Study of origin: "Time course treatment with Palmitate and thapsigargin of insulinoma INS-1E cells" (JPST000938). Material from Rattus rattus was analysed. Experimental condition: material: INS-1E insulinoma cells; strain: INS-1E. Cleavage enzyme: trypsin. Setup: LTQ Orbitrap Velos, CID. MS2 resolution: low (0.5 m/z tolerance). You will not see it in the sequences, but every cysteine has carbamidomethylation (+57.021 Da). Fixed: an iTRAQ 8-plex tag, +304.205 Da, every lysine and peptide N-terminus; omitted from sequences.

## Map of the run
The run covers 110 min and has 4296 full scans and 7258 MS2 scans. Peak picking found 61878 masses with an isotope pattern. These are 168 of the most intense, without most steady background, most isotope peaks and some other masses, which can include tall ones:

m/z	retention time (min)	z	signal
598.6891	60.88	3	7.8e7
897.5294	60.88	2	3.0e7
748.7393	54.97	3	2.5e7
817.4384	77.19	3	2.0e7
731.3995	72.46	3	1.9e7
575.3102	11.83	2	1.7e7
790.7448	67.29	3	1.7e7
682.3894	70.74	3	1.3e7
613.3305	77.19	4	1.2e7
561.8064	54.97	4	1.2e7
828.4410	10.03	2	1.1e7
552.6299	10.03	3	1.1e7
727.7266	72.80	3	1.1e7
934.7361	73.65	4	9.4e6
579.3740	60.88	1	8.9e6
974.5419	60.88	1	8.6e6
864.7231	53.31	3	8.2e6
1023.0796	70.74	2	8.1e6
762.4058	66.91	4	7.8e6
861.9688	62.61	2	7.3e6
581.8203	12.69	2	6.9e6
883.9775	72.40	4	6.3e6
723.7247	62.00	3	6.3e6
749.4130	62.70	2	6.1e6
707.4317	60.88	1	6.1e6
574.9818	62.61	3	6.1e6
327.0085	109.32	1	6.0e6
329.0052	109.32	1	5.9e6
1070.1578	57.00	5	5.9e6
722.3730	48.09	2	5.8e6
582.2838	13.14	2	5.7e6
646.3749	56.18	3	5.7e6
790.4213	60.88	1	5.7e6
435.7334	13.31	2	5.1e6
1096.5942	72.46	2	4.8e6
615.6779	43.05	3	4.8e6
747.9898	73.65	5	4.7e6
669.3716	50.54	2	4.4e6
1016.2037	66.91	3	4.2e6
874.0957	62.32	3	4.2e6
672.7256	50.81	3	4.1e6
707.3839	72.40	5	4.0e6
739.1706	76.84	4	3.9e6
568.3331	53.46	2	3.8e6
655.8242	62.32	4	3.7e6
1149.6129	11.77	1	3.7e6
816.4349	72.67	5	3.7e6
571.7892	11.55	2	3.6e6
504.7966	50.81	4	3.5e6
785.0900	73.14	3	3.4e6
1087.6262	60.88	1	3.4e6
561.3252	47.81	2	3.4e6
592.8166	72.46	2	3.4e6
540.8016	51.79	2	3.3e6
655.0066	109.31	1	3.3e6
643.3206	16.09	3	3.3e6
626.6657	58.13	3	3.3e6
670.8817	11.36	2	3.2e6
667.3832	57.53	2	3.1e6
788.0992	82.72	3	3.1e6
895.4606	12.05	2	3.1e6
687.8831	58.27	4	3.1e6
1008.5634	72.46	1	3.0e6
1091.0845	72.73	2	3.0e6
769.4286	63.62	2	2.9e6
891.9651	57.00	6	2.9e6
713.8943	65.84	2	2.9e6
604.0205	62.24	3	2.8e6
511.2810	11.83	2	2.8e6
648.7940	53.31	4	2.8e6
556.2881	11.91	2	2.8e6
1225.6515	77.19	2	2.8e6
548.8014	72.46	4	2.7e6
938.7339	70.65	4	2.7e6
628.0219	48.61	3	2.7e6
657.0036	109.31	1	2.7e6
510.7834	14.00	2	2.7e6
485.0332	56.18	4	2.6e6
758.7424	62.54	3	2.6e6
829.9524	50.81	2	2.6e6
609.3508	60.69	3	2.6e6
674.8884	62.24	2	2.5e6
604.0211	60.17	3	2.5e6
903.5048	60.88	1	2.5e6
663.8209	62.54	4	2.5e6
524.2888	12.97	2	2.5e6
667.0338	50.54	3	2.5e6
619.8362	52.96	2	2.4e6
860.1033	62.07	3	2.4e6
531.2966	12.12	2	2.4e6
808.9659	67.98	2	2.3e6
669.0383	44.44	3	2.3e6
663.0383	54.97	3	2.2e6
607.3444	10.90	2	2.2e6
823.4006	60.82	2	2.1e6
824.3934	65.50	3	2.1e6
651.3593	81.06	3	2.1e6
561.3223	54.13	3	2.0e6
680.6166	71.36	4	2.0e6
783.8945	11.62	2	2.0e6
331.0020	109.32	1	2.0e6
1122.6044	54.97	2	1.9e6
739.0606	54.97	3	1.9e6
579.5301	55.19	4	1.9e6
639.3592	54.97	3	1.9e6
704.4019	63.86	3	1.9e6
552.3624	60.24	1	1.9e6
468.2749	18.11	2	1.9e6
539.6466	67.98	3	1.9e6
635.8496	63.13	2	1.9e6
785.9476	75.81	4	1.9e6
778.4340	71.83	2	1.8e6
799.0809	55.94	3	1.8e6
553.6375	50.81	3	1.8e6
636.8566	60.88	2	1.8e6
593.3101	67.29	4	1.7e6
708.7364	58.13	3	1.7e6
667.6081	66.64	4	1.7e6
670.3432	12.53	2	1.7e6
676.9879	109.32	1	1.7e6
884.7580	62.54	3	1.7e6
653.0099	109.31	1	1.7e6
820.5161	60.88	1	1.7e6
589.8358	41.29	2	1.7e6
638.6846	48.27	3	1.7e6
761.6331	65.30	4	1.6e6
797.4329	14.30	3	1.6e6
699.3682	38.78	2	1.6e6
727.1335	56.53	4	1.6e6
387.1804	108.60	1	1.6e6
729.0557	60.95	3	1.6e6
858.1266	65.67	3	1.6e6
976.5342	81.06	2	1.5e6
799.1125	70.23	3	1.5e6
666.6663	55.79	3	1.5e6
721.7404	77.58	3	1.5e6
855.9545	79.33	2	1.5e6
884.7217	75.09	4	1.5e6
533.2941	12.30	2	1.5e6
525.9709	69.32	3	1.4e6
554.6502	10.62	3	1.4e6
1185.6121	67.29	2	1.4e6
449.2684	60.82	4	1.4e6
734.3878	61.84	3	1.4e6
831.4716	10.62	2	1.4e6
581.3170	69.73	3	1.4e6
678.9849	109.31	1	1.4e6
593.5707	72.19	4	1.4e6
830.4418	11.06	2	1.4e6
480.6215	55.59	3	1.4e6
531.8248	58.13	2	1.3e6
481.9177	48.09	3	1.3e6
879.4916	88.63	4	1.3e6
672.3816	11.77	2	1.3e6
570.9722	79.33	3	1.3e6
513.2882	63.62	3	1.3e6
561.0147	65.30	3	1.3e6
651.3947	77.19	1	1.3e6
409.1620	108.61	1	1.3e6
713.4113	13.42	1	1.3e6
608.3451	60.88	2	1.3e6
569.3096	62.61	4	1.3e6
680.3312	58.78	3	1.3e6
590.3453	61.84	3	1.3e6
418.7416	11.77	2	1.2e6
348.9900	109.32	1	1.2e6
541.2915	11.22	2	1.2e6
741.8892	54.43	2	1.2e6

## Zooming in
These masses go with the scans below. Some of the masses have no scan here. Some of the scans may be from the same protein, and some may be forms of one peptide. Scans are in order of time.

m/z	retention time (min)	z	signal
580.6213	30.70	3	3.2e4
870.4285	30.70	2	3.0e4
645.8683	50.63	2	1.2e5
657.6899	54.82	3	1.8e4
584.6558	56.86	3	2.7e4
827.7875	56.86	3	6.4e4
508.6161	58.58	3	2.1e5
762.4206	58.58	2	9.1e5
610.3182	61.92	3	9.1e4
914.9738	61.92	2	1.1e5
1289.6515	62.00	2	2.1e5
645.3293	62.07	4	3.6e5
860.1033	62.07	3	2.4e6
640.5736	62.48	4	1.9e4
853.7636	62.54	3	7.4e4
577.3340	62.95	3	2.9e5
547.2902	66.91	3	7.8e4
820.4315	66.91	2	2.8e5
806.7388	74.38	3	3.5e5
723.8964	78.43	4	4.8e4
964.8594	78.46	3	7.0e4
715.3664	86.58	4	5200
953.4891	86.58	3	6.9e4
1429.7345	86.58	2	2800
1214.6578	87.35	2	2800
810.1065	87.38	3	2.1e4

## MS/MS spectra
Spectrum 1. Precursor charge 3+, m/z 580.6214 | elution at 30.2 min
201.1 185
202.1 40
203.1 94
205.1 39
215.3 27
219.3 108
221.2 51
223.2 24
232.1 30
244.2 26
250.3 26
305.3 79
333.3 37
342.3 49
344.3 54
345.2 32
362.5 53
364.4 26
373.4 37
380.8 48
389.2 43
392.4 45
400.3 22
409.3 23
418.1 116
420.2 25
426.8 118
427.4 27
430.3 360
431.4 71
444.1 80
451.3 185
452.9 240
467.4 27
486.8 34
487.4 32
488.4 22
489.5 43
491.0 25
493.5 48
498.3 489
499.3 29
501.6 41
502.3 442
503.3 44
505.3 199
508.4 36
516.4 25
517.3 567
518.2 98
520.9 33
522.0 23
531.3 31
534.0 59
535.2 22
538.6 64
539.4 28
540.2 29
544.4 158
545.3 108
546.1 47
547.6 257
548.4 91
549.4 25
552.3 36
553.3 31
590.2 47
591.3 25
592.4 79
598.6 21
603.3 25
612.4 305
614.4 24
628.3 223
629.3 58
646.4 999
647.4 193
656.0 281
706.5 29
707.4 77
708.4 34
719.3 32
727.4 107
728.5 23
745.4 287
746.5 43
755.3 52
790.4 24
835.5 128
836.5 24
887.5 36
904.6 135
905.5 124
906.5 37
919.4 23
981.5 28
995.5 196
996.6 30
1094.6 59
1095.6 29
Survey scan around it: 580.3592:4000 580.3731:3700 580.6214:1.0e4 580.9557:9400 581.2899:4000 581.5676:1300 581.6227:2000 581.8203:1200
Assigned peaks: 232.1 is y2; 430.3 is y4; 431.4 is y4 isotope; 487.4 is b2-H2O; 498.3 is b6++; 505.3 is b2; 517.3 is y5; 518.2 is y5 isotope; 547.6 is b7++; 592.4 is b3; 612.4 is b8++; 628.3 is y6-H2O; 646.4 is y6; 647.4 is y6 isotope; 656.0 is b9++; 707.4 is b4; 708.4 is b4 isotope; 727.4 is y7-H2O; 728.5 is y7-H2O isotope; 745.4 is y7; 746.5 is y7 isotope; 835.5 is b5; 836.5 is b5 isotope; 995.5 is b6; 996.6 is b6 isotope; 1094.6 is b7; 1095.6 is b7 isotope
ID: SISDQCVESPTGR
Reliability: very strong

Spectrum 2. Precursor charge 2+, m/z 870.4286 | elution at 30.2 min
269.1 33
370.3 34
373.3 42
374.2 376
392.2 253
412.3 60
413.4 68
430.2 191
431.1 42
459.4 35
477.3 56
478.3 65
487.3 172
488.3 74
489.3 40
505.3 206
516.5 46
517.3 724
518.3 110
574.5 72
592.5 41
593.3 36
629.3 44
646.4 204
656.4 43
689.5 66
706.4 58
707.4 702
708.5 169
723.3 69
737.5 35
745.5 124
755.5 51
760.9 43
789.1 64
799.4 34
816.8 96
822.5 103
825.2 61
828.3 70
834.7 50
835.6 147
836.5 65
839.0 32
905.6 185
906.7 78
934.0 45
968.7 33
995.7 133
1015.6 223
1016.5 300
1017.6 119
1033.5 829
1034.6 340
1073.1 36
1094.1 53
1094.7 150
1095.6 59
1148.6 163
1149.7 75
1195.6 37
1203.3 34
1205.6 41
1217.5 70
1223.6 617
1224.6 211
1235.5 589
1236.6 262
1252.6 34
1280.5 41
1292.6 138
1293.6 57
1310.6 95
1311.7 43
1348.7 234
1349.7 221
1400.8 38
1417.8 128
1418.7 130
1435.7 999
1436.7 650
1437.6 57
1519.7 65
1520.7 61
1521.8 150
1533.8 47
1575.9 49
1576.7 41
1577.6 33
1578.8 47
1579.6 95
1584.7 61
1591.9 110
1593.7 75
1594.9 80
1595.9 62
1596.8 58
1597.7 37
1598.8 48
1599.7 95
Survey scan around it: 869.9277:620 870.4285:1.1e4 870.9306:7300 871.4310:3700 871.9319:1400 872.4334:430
Same neutral mass as scan 1, at another charge and at about the same time. Recurring here: that scan's b4, b5, b6, b7, y4, y5, y6 and y7.
Assigned peaks: 373.3 is y7++; 392.2 is b1; 412.3 is y4-H2O; 430.2 is y4; 431.1 is y4 isotope; 477.3 is a2; 487.3 is b2-H2O; 488.3 is b2-H2O isotope; 505.3 is b2; 517.3 is y5; 518.3 is y5 isotope; 592.5 is b3; 629.3 is y6-NH3; 646.4 is y6; 689.5 is b4-H2O; 707.4 is b4; 708.5 is b4 isotope; 745.5 is y7; 835.6 is b5; 836.5 is b5 isotope; 905.6 is y8; 906.7 is y8 isotope; 995.7 is b6; 1015.6 is y9-H2O; 1016.5 is y9-NH3; 1017.6 is y9-NH3 isotope; 1033.5 is y9; 1034.6 is y9 isotope; 1094.7 is b7; 1095.6 is b7 isotope; 1148.6 is y10; 1149.7 is y10 isotope; 1195.6 is a8; 1205.6 is b8-H2O; 1217.5 is y11-H2O; 1223.6 is b8; 1224.6 is b8 isotope; 1235.5 is y11; 1236.6 is y11 isotope; 1292.6 is b9-H2O; 1310.6 is b9; 1311.7 is b9 isotope; 1348.7 is y12; 1349.7 is y12 isotope
ID: SISDQCVESPTGR
Reliability: very strong

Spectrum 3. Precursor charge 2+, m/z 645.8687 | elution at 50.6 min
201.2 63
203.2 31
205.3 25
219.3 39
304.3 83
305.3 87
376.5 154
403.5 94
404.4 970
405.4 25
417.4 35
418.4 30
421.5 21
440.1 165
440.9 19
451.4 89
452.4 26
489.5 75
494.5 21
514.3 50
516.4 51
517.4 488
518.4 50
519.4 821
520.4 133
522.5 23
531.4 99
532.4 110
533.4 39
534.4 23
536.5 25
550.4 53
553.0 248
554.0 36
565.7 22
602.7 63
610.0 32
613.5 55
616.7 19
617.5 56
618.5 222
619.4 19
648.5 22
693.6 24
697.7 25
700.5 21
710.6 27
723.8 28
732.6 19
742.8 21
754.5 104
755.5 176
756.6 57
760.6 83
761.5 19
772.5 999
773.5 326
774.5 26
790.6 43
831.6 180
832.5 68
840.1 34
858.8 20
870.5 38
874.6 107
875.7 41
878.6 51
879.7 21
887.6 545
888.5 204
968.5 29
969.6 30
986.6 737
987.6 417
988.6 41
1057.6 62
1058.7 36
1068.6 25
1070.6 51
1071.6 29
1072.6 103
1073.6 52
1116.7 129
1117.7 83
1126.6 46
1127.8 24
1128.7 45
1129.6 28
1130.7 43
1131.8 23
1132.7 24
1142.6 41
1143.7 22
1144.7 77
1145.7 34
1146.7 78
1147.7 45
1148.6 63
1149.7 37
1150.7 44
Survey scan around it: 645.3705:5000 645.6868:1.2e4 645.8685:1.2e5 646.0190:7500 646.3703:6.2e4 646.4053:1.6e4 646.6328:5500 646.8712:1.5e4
Assigned peaks: 304.3 is y2; 376.5 is a1; 404.4 is b1; 405.4 is b1 isotope; 417.4 is y3; 514.3 is y4-NH3; 519.4 is b2; 520.4 is b2 isotope; 531.4 is y4; 754.5 is y6-H2O; 755.5 is y6-NH3; 756.6 is y6-NH3 isotope; 760.6 is b4; 761.5 is b4 isotope; 772.5 is y6; 773.5 is y6 isotope; 870.5 is y7-NH3; 874.6 is b5; 875.7 is b5 isotope; 887.6 is y7; 888.5 is y7 isotope; 969.6 is b6-H2O; 1116.7 is b7; 1117.7 is b7 isotope
ID: VDQLNLER
Reliability: moderate

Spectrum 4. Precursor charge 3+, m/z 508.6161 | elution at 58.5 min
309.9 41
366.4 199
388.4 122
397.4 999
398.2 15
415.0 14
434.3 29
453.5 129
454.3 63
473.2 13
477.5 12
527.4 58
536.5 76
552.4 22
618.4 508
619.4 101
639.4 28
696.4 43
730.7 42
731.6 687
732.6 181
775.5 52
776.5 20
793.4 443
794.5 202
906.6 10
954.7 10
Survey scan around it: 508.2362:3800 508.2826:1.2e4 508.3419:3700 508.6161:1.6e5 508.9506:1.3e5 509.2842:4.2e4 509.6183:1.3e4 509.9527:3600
Assigned peaks: 309.9 is b3++; 366.4 is b4++; 388.4 is y7-H2O++; 397.4 is y7++; 434.3 is b1; 453.5 is y8++ or y3; 527.4 is b8-H2O++; 536.5 is b8++; 552.4 is y4; 639.4 is y5; 696.4 is y6; 731.6 is b4; 732.6 is b4 isotope; 775.5 is y7-H2O; 793.4 is y7; 794.5 is y7 isotope
ID: EAIIPGSVYDR
Reliability: very strong

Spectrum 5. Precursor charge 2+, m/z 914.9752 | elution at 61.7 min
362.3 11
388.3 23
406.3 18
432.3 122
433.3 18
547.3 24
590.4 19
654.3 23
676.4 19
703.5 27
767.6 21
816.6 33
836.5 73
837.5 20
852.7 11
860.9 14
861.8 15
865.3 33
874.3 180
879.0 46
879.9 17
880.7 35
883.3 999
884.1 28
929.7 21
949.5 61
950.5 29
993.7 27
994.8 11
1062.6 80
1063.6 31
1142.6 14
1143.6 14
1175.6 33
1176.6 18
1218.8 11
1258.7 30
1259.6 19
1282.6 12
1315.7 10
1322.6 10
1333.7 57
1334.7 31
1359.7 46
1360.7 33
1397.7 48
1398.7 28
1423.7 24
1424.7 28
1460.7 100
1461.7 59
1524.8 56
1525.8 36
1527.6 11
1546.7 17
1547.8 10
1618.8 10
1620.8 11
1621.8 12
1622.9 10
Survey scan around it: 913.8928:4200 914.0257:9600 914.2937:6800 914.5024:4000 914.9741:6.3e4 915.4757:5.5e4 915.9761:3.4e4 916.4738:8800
Assigned peaks: 406.3 is b1; 432.3 is y4; 433.3 is y4 isotope; 547.3 is y5; 654.3 is b3; 703.5 is y12-H2O++; 767.6 is b4; 836.5 is y7; 837.5 is y7 isotope; 880.7 is b5; 949.5 is y8; 950.5 is y8 isotope; 993.7 is b6; 994.8 is b6 isotope; 1062.6 is y9; 1063.6 is y9 isotope; 1175.6 is y10; 1176.6 is y10 isotope; 1397.7 is b9; 1398.7 is b9 isotope; 1423.7 is y12; 1524.8 is b11-NH3; 1525.8 is b11-NH3 isotope
ID: TTM(+15.99)ILLCEDGSLR
Reliability: very strong

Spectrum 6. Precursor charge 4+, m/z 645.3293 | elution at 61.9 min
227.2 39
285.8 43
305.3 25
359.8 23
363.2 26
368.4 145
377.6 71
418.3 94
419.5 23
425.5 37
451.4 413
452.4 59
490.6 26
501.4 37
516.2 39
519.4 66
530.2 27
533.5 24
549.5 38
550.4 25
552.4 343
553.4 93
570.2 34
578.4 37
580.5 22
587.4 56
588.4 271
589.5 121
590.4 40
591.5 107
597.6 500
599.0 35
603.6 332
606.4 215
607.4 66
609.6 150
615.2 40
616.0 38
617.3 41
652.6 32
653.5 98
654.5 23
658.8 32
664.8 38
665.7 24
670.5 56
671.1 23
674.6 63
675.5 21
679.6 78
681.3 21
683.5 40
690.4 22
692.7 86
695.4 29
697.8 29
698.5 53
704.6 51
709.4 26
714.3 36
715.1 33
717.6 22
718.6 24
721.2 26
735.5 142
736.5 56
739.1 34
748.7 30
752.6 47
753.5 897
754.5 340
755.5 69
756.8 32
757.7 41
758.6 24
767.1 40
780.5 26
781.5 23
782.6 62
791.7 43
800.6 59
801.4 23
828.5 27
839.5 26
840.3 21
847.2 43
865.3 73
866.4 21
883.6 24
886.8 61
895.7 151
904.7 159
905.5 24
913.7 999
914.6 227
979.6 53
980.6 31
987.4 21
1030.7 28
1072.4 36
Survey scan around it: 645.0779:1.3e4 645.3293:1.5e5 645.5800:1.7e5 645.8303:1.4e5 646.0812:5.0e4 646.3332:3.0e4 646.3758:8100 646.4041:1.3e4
Assigned peaks: 418.3 is b1; 419.5 is b1 isotope; 451.4 is y1; 452.4 is y1 isotope; 501.4 is b2-H2O; 519.4 is b2; 552.4 is y2; 553.4 is y2 isotope; 578.4 is a3; 588.4 is b3-H2O; 589.5 is b3-H2O isotope; 606.4 is b3; 607.4 is b3 isotope; 653.5 is y3; 654.5 is y3 isotope; 692.7 is y9++; 735.5 is b4-H2O; 753.5 is b4; 754.5 is y4; 755.5 is y4 isotope; 904.7 is y13-H2O++ or b13-NH3++; 913.7 is y13++; 979.6 is b6; 980.6 is b6 isotope
ID: ITSFPESESYSYETTTK
Reliability: very strong

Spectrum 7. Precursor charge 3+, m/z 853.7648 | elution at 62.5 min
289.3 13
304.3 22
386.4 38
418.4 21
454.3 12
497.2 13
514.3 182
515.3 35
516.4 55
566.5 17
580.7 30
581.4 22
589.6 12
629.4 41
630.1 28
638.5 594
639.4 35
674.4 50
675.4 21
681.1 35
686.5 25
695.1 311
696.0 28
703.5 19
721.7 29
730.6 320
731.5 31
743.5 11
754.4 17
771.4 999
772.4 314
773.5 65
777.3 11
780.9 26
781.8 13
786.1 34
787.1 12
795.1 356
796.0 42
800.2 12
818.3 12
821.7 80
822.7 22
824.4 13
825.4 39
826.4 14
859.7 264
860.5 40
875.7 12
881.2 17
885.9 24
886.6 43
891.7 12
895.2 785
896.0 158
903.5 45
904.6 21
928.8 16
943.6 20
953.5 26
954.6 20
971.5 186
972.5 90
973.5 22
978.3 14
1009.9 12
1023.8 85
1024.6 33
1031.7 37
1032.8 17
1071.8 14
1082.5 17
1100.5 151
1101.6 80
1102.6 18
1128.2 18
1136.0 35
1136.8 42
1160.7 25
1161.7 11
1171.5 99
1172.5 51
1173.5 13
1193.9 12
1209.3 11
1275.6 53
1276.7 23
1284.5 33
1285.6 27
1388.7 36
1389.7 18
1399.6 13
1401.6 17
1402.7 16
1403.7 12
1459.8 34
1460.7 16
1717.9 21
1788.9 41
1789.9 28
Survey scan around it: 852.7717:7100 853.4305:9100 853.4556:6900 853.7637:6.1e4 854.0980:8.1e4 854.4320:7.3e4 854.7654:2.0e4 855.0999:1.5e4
Assigned peaks: 386.4 is y7++; 418.4 is b1; 514.3 is y5; 515.3 is y5 isotope; 516.4 is b6++; 638.5 is b8++; 674.4 is y6; 686.5 is b3-NH3; 695.1 is b9++; 730.6 is b10++; 771.4 is y7; 772.4 is y7 isotope; 786.1 is b11-H2O++; 795.1 is b11++; 825.4 is y8-NH3; 826.4 is y8-NH3 isotope; 859.7 is b12++; 895.2 is b13++; 903.5 is b5; 904.6 is b5 isotope; 943.6 is b14++; 953.5 is y9-H2O; 954.6 is y9-H2O isotope; 971.5 is y9; 972.5 is y9 isotope; 1023.8 is b15++; 1031.7 is b6; 1032.8 is b6 isotope; 1100.5 is y10; 1101.6 is y10 isotope; 1160.7 is b7; 1161.7 is b7 isotope; 1171.5 is y11; 1172.5 is y11 isotope; 1275.6 is b8; 1276.7 is b8 isotope; 1284.5 is y12; 1285.6 is y12 isotope; 1388.7 is b9; 1389.7 is b9 isotope; 1459.8 is b10; 1460.7 is b10 isotope; 1717.9 is b12; 1788.9 is b13; 1789.9 is b13 isotope
ID: IRESIQEDLAEEAPCPQGGR
Reliability: very strong

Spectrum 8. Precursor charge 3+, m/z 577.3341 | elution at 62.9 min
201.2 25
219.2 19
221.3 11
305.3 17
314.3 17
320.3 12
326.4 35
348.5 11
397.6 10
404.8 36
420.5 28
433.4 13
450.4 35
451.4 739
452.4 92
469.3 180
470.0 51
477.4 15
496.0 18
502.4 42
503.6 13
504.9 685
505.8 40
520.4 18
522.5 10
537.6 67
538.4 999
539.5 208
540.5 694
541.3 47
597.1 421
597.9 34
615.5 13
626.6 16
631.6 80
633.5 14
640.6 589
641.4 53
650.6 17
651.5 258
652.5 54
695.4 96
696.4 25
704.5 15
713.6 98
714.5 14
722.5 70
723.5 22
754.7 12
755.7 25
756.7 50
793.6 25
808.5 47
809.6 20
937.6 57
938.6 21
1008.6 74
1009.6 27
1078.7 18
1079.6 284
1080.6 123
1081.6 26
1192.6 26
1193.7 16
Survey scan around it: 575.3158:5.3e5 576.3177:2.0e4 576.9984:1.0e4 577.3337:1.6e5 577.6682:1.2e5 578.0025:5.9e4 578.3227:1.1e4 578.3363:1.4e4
Assigned peaks: 326.4 is y3++; 451.4 is y1; 452.4 is y1 isotope; 469.3 is b5++; 504.9 is b6++; 538.4 is y2; 539.5 is y2 isotope; 540.5 is b7++; 597.1 is b8++; 631.6 is b9-H2O++; 640.6 is b9++; 651.5 is y3; 652.5 is y3 isotope; 695.4 is b3; 696.4 is b3 isotope; 722.5 is y4; 723.5 is y4 isotope; 793.6 is y5; 808.5 is b4; 809.6 is b4 isotope; 937.6 is b5; 938.6 is b5 isotope; 1008.6 is b6; 1009.6 is b6 isotope; 1079.6 is b7; 1080.6 is b7 isotope; 1192.6 is b8; 1193.7 is b8 isotope
ID: DFQIEAAISK
Reliability: very strong

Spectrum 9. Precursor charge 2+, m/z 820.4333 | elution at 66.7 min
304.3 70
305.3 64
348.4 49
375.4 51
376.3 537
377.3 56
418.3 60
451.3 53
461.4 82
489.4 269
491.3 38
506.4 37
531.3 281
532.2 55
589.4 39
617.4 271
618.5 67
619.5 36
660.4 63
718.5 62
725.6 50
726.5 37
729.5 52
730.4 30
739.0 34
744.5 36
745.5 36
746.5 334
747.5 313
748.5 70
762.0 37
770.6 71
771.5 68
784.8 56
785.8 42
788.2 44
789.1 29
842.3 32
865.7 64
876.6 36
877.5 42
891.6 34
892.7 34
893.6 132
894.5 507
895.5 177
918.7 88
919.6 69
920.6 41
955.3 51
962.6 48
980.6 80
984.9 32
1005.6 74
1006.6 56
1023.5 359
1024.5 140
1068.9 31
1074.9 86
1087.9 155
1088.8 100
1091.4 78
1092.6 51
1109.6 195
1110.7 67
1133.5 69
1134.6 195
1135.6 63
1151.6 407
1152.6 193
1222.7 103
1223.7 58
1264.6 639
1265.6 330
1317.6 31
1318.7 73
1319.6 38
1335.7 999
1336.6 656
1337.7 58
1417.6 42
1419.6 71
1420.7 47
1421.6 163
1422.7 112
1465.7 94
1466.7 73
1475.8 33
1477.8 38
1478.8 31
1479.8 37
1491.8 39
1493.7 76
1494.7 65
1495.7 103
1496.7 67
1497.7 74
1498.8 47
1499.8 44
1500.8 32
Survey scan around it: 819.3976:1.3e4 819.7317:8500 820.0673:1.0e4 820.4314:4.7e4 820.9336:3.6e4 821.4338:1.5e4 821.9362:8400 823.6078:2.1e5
Assigned peaks: 304.3 is y2; 348.4 is a1; 376.3 is b1; 377.3 is b1 isotope; 418.3 is y3; 461.4 is a2; 489.4 is b2; 531.3 is y4; 532.2 is y4 isotope; 589.4 is a3; 617.4 is b3; 618.5 is b3 isotope; 660.4 is y5; 718.5 is a4; 746.5 is b4; 877.5 is y7-NH3; 893.6 is b5; 894.5 is y7; 895.5 is y7 isotope; 962.6 is b6-H2O; 980.6 is b6; 1005.6 is y8-H2O; 1023.5 is y8; 1024.5 is y8 isotope; 1109.6 is b7; 1110.7 is b7 isotope; 1133.5 is y9-H2O; 1134.6 is y9-NH3; 1135.6 is y9-NH3 isotope; 1151.6 is y9; 1152.6 is y9 isotope; 1222.7 is b8; 1223.7 is b8 isotope; 1264.6 is y10; 1265.6 is y10 isotope; 1318.7 is b9-H2O; 1319.6 is b9-H2O isotope; 1465.7 is b10; 1466.7 is b10 isotope
ID: ALQEFSELNER
Reliability: very strong

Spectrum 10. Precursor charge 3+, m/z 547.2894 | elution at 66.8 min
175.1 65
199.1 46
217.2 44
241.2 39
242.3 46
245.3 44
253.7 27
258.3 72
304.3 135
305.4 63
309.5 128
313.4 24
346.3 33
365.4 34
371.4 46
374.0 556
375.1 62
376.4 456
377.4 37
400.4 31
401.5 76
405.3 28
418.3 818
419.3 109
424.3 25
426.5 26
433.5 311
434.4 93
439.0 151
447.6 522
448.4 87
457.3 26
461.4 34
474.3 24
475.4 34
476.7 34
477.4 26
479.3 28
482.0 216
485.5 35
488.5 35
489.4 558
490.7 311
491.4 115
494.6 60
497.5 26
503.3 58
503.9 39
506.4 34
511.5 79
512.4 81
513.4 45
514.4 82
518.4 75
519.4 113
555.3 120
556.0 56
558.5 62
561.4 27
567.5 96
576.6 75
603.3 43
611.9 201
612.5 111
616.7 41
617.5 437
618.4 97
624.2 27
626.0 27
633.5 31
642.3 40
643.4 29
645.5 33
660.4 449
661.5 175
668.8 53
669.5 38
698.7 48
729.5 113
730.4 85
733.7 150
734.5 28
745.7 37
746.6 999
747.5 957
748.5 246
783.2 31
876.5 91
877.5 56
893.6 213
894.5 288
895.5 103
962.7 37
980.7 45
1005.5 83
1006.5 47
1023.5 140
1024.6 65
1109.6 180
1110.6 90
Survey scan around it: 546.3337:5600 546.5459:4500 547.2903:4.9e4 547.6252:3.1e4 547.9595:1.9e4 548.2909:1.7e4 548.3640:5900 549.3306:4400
Same neutral mass as scan 9, in a different charge state and at about the same time. Shared peaks include that scan's b5, b6, b7, y2, y3, y5, y7 and y8.
Assigned peaks: 175.1 is y1; 304.3 is y2; 309.5 is b3++; 374.0 is b4++ or y6++; 376.4 is b1; 377.4 is b1 isotope; 418.3 is y3; 419.3 is y3 isotope; 447.6 is b5++ or y7++; 461.4 is a2; 482.0 is b6-H2O++; 489.4 is b2; 490.7 is b6++; 512.4 is y8++; 514.4 is y4-NH3; 555.3 is b7++; 567.5 is y9-H2O++; 576.6 is y9++; 611.9 is b8++; 617.5 is b3; 618.4 is b3 isotope; 660.4 is y5; 661.5 is y5 isotope; 729.5 is b4-NH3 or y6-H2O; 733.7 is b10++; 746.6 is b4; 876.5 is y7-H2O or b5-NH3; 893.6 is b5; 894.5 is y7; 895.5 is y7 isotope; 962.7 is b6-H2O; 980.7 is b6; 1005.5 is y8-H2O; 1023.5 is y8; 1024.6 is y8 isotope; 1109.6 is b7; 1110.6 is b7 isotope
ID: ALQEFSELNER
Reliability: very strong

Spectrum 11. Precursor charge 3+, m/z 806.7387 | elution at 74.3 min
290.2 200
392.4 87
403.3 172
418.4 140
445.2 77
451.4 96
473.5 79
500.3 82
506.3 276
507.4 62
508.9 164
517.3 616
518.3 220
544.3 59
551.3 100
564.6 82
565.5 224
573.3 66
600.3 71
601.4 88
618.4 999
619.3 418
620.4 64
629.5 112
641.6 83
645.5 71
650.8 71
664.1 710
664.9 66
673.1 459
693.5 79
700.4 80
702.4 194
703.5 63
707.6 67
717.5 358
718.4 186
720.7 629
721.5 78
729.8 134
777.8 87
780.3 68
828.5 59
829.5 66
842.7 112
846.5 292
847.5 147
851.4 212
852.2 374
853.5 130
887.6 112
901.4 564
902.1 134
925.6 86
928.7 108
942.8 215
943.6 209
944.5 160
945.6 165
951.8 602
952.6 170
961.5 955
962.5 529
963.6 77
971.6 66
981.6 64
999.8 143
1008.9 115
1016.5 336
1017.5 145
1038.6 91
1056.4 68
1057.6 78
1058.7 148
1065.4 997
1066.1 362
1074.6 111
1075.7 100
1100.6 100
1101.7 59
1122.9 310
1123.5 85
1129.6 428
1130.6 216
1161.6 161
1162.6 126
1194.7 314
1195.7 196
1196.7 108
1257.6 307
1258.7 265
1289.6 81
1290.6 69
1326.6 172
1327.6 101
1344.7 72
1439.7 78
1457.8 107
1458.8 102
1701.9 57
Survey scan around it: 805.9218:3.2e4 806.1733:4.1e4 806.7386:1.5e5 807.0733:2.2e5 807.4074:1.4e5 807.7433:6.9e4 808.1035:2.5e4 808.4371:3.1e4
Assigned peaks: nothing assigned
ID: not identified

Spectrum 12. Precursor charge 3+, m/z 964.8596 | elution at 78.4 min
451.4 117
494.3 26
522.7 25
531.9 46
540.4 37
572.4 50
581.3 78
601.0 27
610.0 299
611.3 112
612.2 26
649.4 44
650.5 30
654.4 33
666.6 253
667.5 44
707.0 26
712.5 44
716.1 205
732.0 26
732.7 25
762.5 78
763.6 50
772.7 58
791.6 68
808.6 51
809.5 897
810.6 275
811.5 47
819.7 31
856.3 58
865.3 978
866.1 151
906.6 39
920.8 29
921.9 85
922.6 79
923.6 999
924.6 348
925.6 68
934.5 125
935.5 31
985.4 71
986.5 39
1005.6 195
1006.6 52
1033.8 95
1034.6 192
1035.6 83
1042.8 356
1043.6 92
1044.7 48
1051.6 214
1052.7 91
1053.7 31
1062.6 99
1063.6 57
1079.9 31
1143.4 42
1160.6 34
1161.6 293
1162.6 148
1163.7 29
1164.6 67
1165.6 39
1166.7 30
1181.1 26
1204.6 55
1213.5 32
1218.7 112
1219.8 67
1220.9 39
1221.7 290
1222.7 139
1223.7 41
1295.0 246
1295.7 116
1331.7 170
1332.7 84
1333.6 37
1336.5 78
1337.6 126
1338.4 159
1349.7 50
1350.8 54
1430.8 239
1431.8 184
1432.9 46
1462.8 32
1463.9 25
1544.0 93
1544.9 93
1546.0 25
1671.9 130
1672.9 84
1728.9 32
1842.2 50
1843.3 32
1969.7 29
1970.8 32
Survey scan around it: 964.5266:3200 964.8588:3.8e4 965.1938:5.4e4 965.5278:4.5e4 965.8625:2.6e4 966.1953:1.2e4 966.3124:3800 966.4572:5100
Assigned peaks: 451.4 is y1; 610.0 is b10++; 611.3 is y2 or y8++; 649.4 is b3; 666.6 is b11++; 707.0 is b12-H2O++; 712.5 is y3; 716.1 is b12++; 732.0 is y10++; 762.5 is b4; 809.5 is y4; 810.6 is y4 isotope; 865.3 is b15++; 921.9 is b16++; 923.6 is y5; 924.6 is y5 isotope; 934.5 is b6; 1005.6 is b7; 1006.6 is b7 isotope; 1033.8 is b18-H2O++; 1034.6 is y6-NH3 or a8; 1042.8 is b18++; 1051.6 is y6; 1052.7 is y6 isotope; 1062.6 is b8; 1063.6 is b8 isotope; 1161.6 is b9; 1162.6 is b9 isotope; 1164.6 is y7; 1165.6 is y7 isotope; 1218.7 is b10; 1219.8 is b10 isotope; 1221.7 is y8; 1222.7 is y8 isotope; 1331.7 is b11; 1349.7 is y9; 1430.8 is b12; 1431.8 is b12 isotope; 1462.8 is y10; 1463.9 is y10 isotope; 1544.0 is b13; 1544.9 is b13 isotope; 1671.9 is b14; 1672.9 is b14 isotope; 1728.9 is b15; 1842.2 is b16; 1843.3 is b16 isotope
ID: TNELGDAGVGLVLQGLQNPTCK
Reliability: very strong

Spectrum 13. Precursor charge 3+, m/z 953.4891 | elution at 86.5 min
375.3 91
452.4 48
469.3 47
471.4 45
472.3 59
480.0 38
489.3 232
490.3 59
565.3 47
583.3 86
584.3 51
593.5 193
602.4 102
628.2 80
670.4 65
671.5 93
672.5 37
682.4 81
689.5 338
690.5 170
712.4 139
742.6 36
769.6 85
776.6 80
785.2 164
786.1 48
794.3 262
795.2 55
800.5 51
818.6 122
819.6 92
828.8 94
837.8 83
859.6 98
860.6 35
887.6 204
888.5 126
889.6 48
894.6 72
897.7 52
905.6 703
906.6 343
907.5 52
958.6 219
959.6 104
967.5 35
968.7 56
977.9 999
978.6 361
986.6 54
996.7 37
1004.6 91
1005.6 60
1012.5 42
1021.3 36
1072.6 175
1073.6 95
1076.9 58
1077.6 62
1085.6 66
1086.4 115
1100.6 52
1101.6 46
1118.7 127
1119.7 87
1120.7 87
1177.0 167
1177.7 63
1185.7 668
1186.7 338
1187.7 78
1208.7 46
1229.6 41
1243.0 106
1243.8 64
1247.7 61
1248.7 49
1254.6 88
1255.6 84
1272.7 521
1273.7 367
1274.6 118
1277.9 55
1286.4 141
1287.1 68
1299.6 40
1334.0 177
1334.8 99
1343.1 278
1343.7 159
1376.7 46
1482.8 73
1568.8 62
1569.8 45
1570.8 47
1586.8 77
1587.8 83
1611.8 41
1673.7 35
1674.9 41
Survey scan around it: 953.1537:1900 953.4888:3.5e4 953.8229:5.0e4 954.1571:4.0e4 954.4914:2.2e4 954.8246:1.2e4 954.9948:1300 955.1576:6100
Assigned peaks: 375.3 is y3; 452.4 is b1; 471.4 is y4-H2O; 472.3 is y4-NH3; 489.3 is y4; 490.3 is y4 isotope; 565.3 is b2; 593.5 is b7++; 602.4 is y5; 671.5 is y6-H2O; 689.5 is y6; 690.5 is y6 isotope; 712.4 is b3; 785.2 is y14-H2O++; 794.3 is y14++; 800.5 is y7-H2O; 818.6 is y7; 837.8 is y15++; 859.6 is b4; 860.6 is b4 isotope; 887.6 is y8-H2O; 888.5 is y8-H2O isotope; 905.6 is y8; 906.6 is y8 isotope; 958.6 is b5; 959.6 is b5 isotope; 968.7 is b14-H2O++; 977.9 is b14++; 986.6 is y9-H2O; 1004.6 is y9; 1005.6 is y9 isotope; 1072.6 is b6; 1073.6 is b6 isotope; 1085.6 is b16++; 1100.6 is y10-H2O; 1118.7 is y10; 1119.7 is y10 isotope; 1185.7 is b7 or b18++; 1243.0 is b19++; 1247.7 is y11; 1248.7 is y11 isotope; 1272.7 is b8; 1273.7 is b8 isotope; 1286.4 is b20++; 1343.1 is b21++; 1376.7 is y12; 1482.8 is b10; 1586.8 is y14; 1587.8 is y14 isotope; 1611.8 is b11; 1673.7 is y15; 1674.9 is y15 isotope
ID: M(+15.99)LM(+15.99)FVNISPLEENVSESLNSLR
Reliability: very strong

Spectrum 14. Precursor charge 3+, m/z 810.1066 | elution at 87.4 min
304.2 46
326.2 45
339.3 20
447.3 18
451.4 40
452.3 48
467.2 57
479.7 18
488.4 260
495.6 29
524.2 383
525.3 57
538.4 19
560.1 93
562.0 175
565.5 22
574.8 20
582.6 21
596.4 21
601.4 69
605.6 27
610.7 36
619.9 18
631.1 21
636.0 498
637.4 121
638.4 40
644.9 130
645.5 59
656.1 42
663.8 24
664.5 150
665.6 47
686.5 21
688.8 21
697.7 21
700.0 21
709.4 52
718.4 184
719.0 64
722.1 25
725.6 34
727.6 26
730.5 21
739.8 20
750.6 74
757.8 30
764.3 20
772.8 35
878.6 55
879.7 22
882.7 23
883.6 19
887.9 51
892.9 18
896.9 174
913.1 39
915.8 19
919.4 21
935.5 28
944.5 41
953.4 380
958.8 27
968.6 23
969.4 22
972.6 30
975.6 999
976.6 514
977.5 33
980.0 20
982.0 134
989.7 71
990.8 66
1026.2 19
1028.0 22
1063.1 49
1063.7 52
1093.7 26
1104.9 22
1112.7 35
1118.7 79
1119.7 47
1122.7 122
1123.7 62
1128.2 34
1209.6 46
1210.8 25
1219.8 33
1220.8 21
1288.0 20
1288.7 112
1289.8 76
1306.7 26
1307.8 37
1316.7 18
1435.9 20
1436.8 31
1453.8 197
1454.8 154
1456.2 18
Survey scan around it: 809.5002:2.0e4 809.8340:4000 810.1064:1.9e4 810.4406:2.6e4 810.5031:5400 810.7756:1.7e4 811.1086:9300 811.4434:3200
Assigned peaks: 304.2 is y2; 452.3 is b1; 467.2 is y3; 488.4 is y8++; 524.2 is y4; 525.3 is y4 isotope; 560.1 is b7++; 562.0 is y9++; 565.5 is b2; 637.4 is y5; 638.4 is y5 isotope; 644.9 is b9-H2O++; 656.1 is y11++; 664.5 is b3; 665.6 is b3 isotope; 718.4 is b10-H2O++; 750.6 is y6; 878.6 is y7; 879.7 is y7 isotope; 896.9 is b13++; 953.4 is b14++; 975.6 is y8; 976.6 is y8 isotope; 982.0 is b15++; 989.7 is b6; 1063.1 is b16++; 1118.7 is b7; 1119.7 is b7 isotope; 1122.7 is y9; 1123.7 is y9 isotope; 1209.6 is y10; 1210.8 is y10 isotope; 1219.8 is b8; 1220.8 is b8 isotope; 1306.7 is b9; 1453.8 is b10; 1454.8 is b10 isotope
ID: FLVEPVETSFPQLLGYER
Reliability: very strong

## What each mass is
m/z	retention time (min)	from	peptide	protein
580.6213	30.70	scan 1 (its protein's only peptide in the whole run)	SISDQCVESPTGR	Smpd4 (rests on one peptide)
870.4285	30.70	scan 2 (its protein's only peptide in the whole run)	SISDQCVESPTGR	Smpd4 (rests on one peptide)
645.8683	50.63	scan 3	VDQLNLER (uncertain)	Inppl1, if the peptide is right
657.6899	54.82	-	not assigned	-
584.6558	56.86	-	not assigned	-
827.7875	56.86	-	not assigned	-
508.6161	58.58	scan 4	EAIIPGSVYDR	Upf1
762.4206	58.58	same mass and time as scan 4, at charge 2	EAIIPGSVYDR	Upf1
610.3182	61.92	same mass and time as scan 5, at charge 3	TTM(+15.99)ILLCEDGSLR	Ubr4
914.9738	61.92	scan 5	TTM(+15.99)ILLCEDGSLR	Ubr4
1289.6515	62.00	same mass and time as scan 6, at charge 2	ITSFPESESYSYETTTK	Map1b
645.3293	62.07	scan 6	ITSFPESESYSYETTTK	Map1b
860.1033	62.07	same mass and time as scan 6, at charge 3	ITSFPESESYSYETTTK	Map1b
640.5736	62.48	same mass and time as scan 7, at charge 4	IRESIQEDLAEEAPCPQGGR	Inppl1
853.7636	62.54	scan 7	IRESIQEDLAEEAPCPQGGR	Inppl1
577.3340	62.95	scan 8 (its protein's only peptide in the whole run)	DFQIEAAISK	Acadvl (rests on one peptide)
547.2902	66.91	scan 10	ALQEFSELNER	Cdc42bpb
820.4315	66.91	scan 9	ALQEFSELNER	Cdc42bpb
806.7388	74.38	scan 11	not assigned	-
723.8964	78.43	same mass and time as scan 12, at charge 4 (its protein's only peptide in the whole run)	TNELGDAGVGLVLQGLQNPTCK	Rnh1 (rests on one peptide)
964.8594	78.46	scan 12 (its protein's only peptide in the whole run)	TNELGDAGVGLVLQGLQNPTCK	Rnh1 (rests on one peptide)
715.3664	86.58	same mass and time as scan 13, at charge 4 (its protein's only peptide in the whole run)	M(+15.99)LM(+15.99)FVNISPLEENVSESLNSLR	Kifc1 (rests on one peptide)
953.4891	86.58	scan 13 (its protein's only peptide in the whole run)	M(+15.99)LM(+15.99)FVNISPLEENVSESLNSLR	Kifc1 (rests on one peptide)
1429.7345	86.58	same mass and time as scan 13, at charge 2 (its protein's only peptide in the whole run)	M(+15.99)LM(+15.99)FVNISPLEENVSESLNSLR	Kifc1 (rests on one peptide)
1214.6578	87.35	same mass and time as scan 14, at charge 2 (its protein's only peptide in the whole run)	FLVEPVETSFPQLLGYER	Mettl22 (rests on one peptide)
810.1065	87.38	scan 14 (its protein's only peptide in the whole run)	FLVEPVETSFPQLLGYER	Mettl22 (rests on one peptide)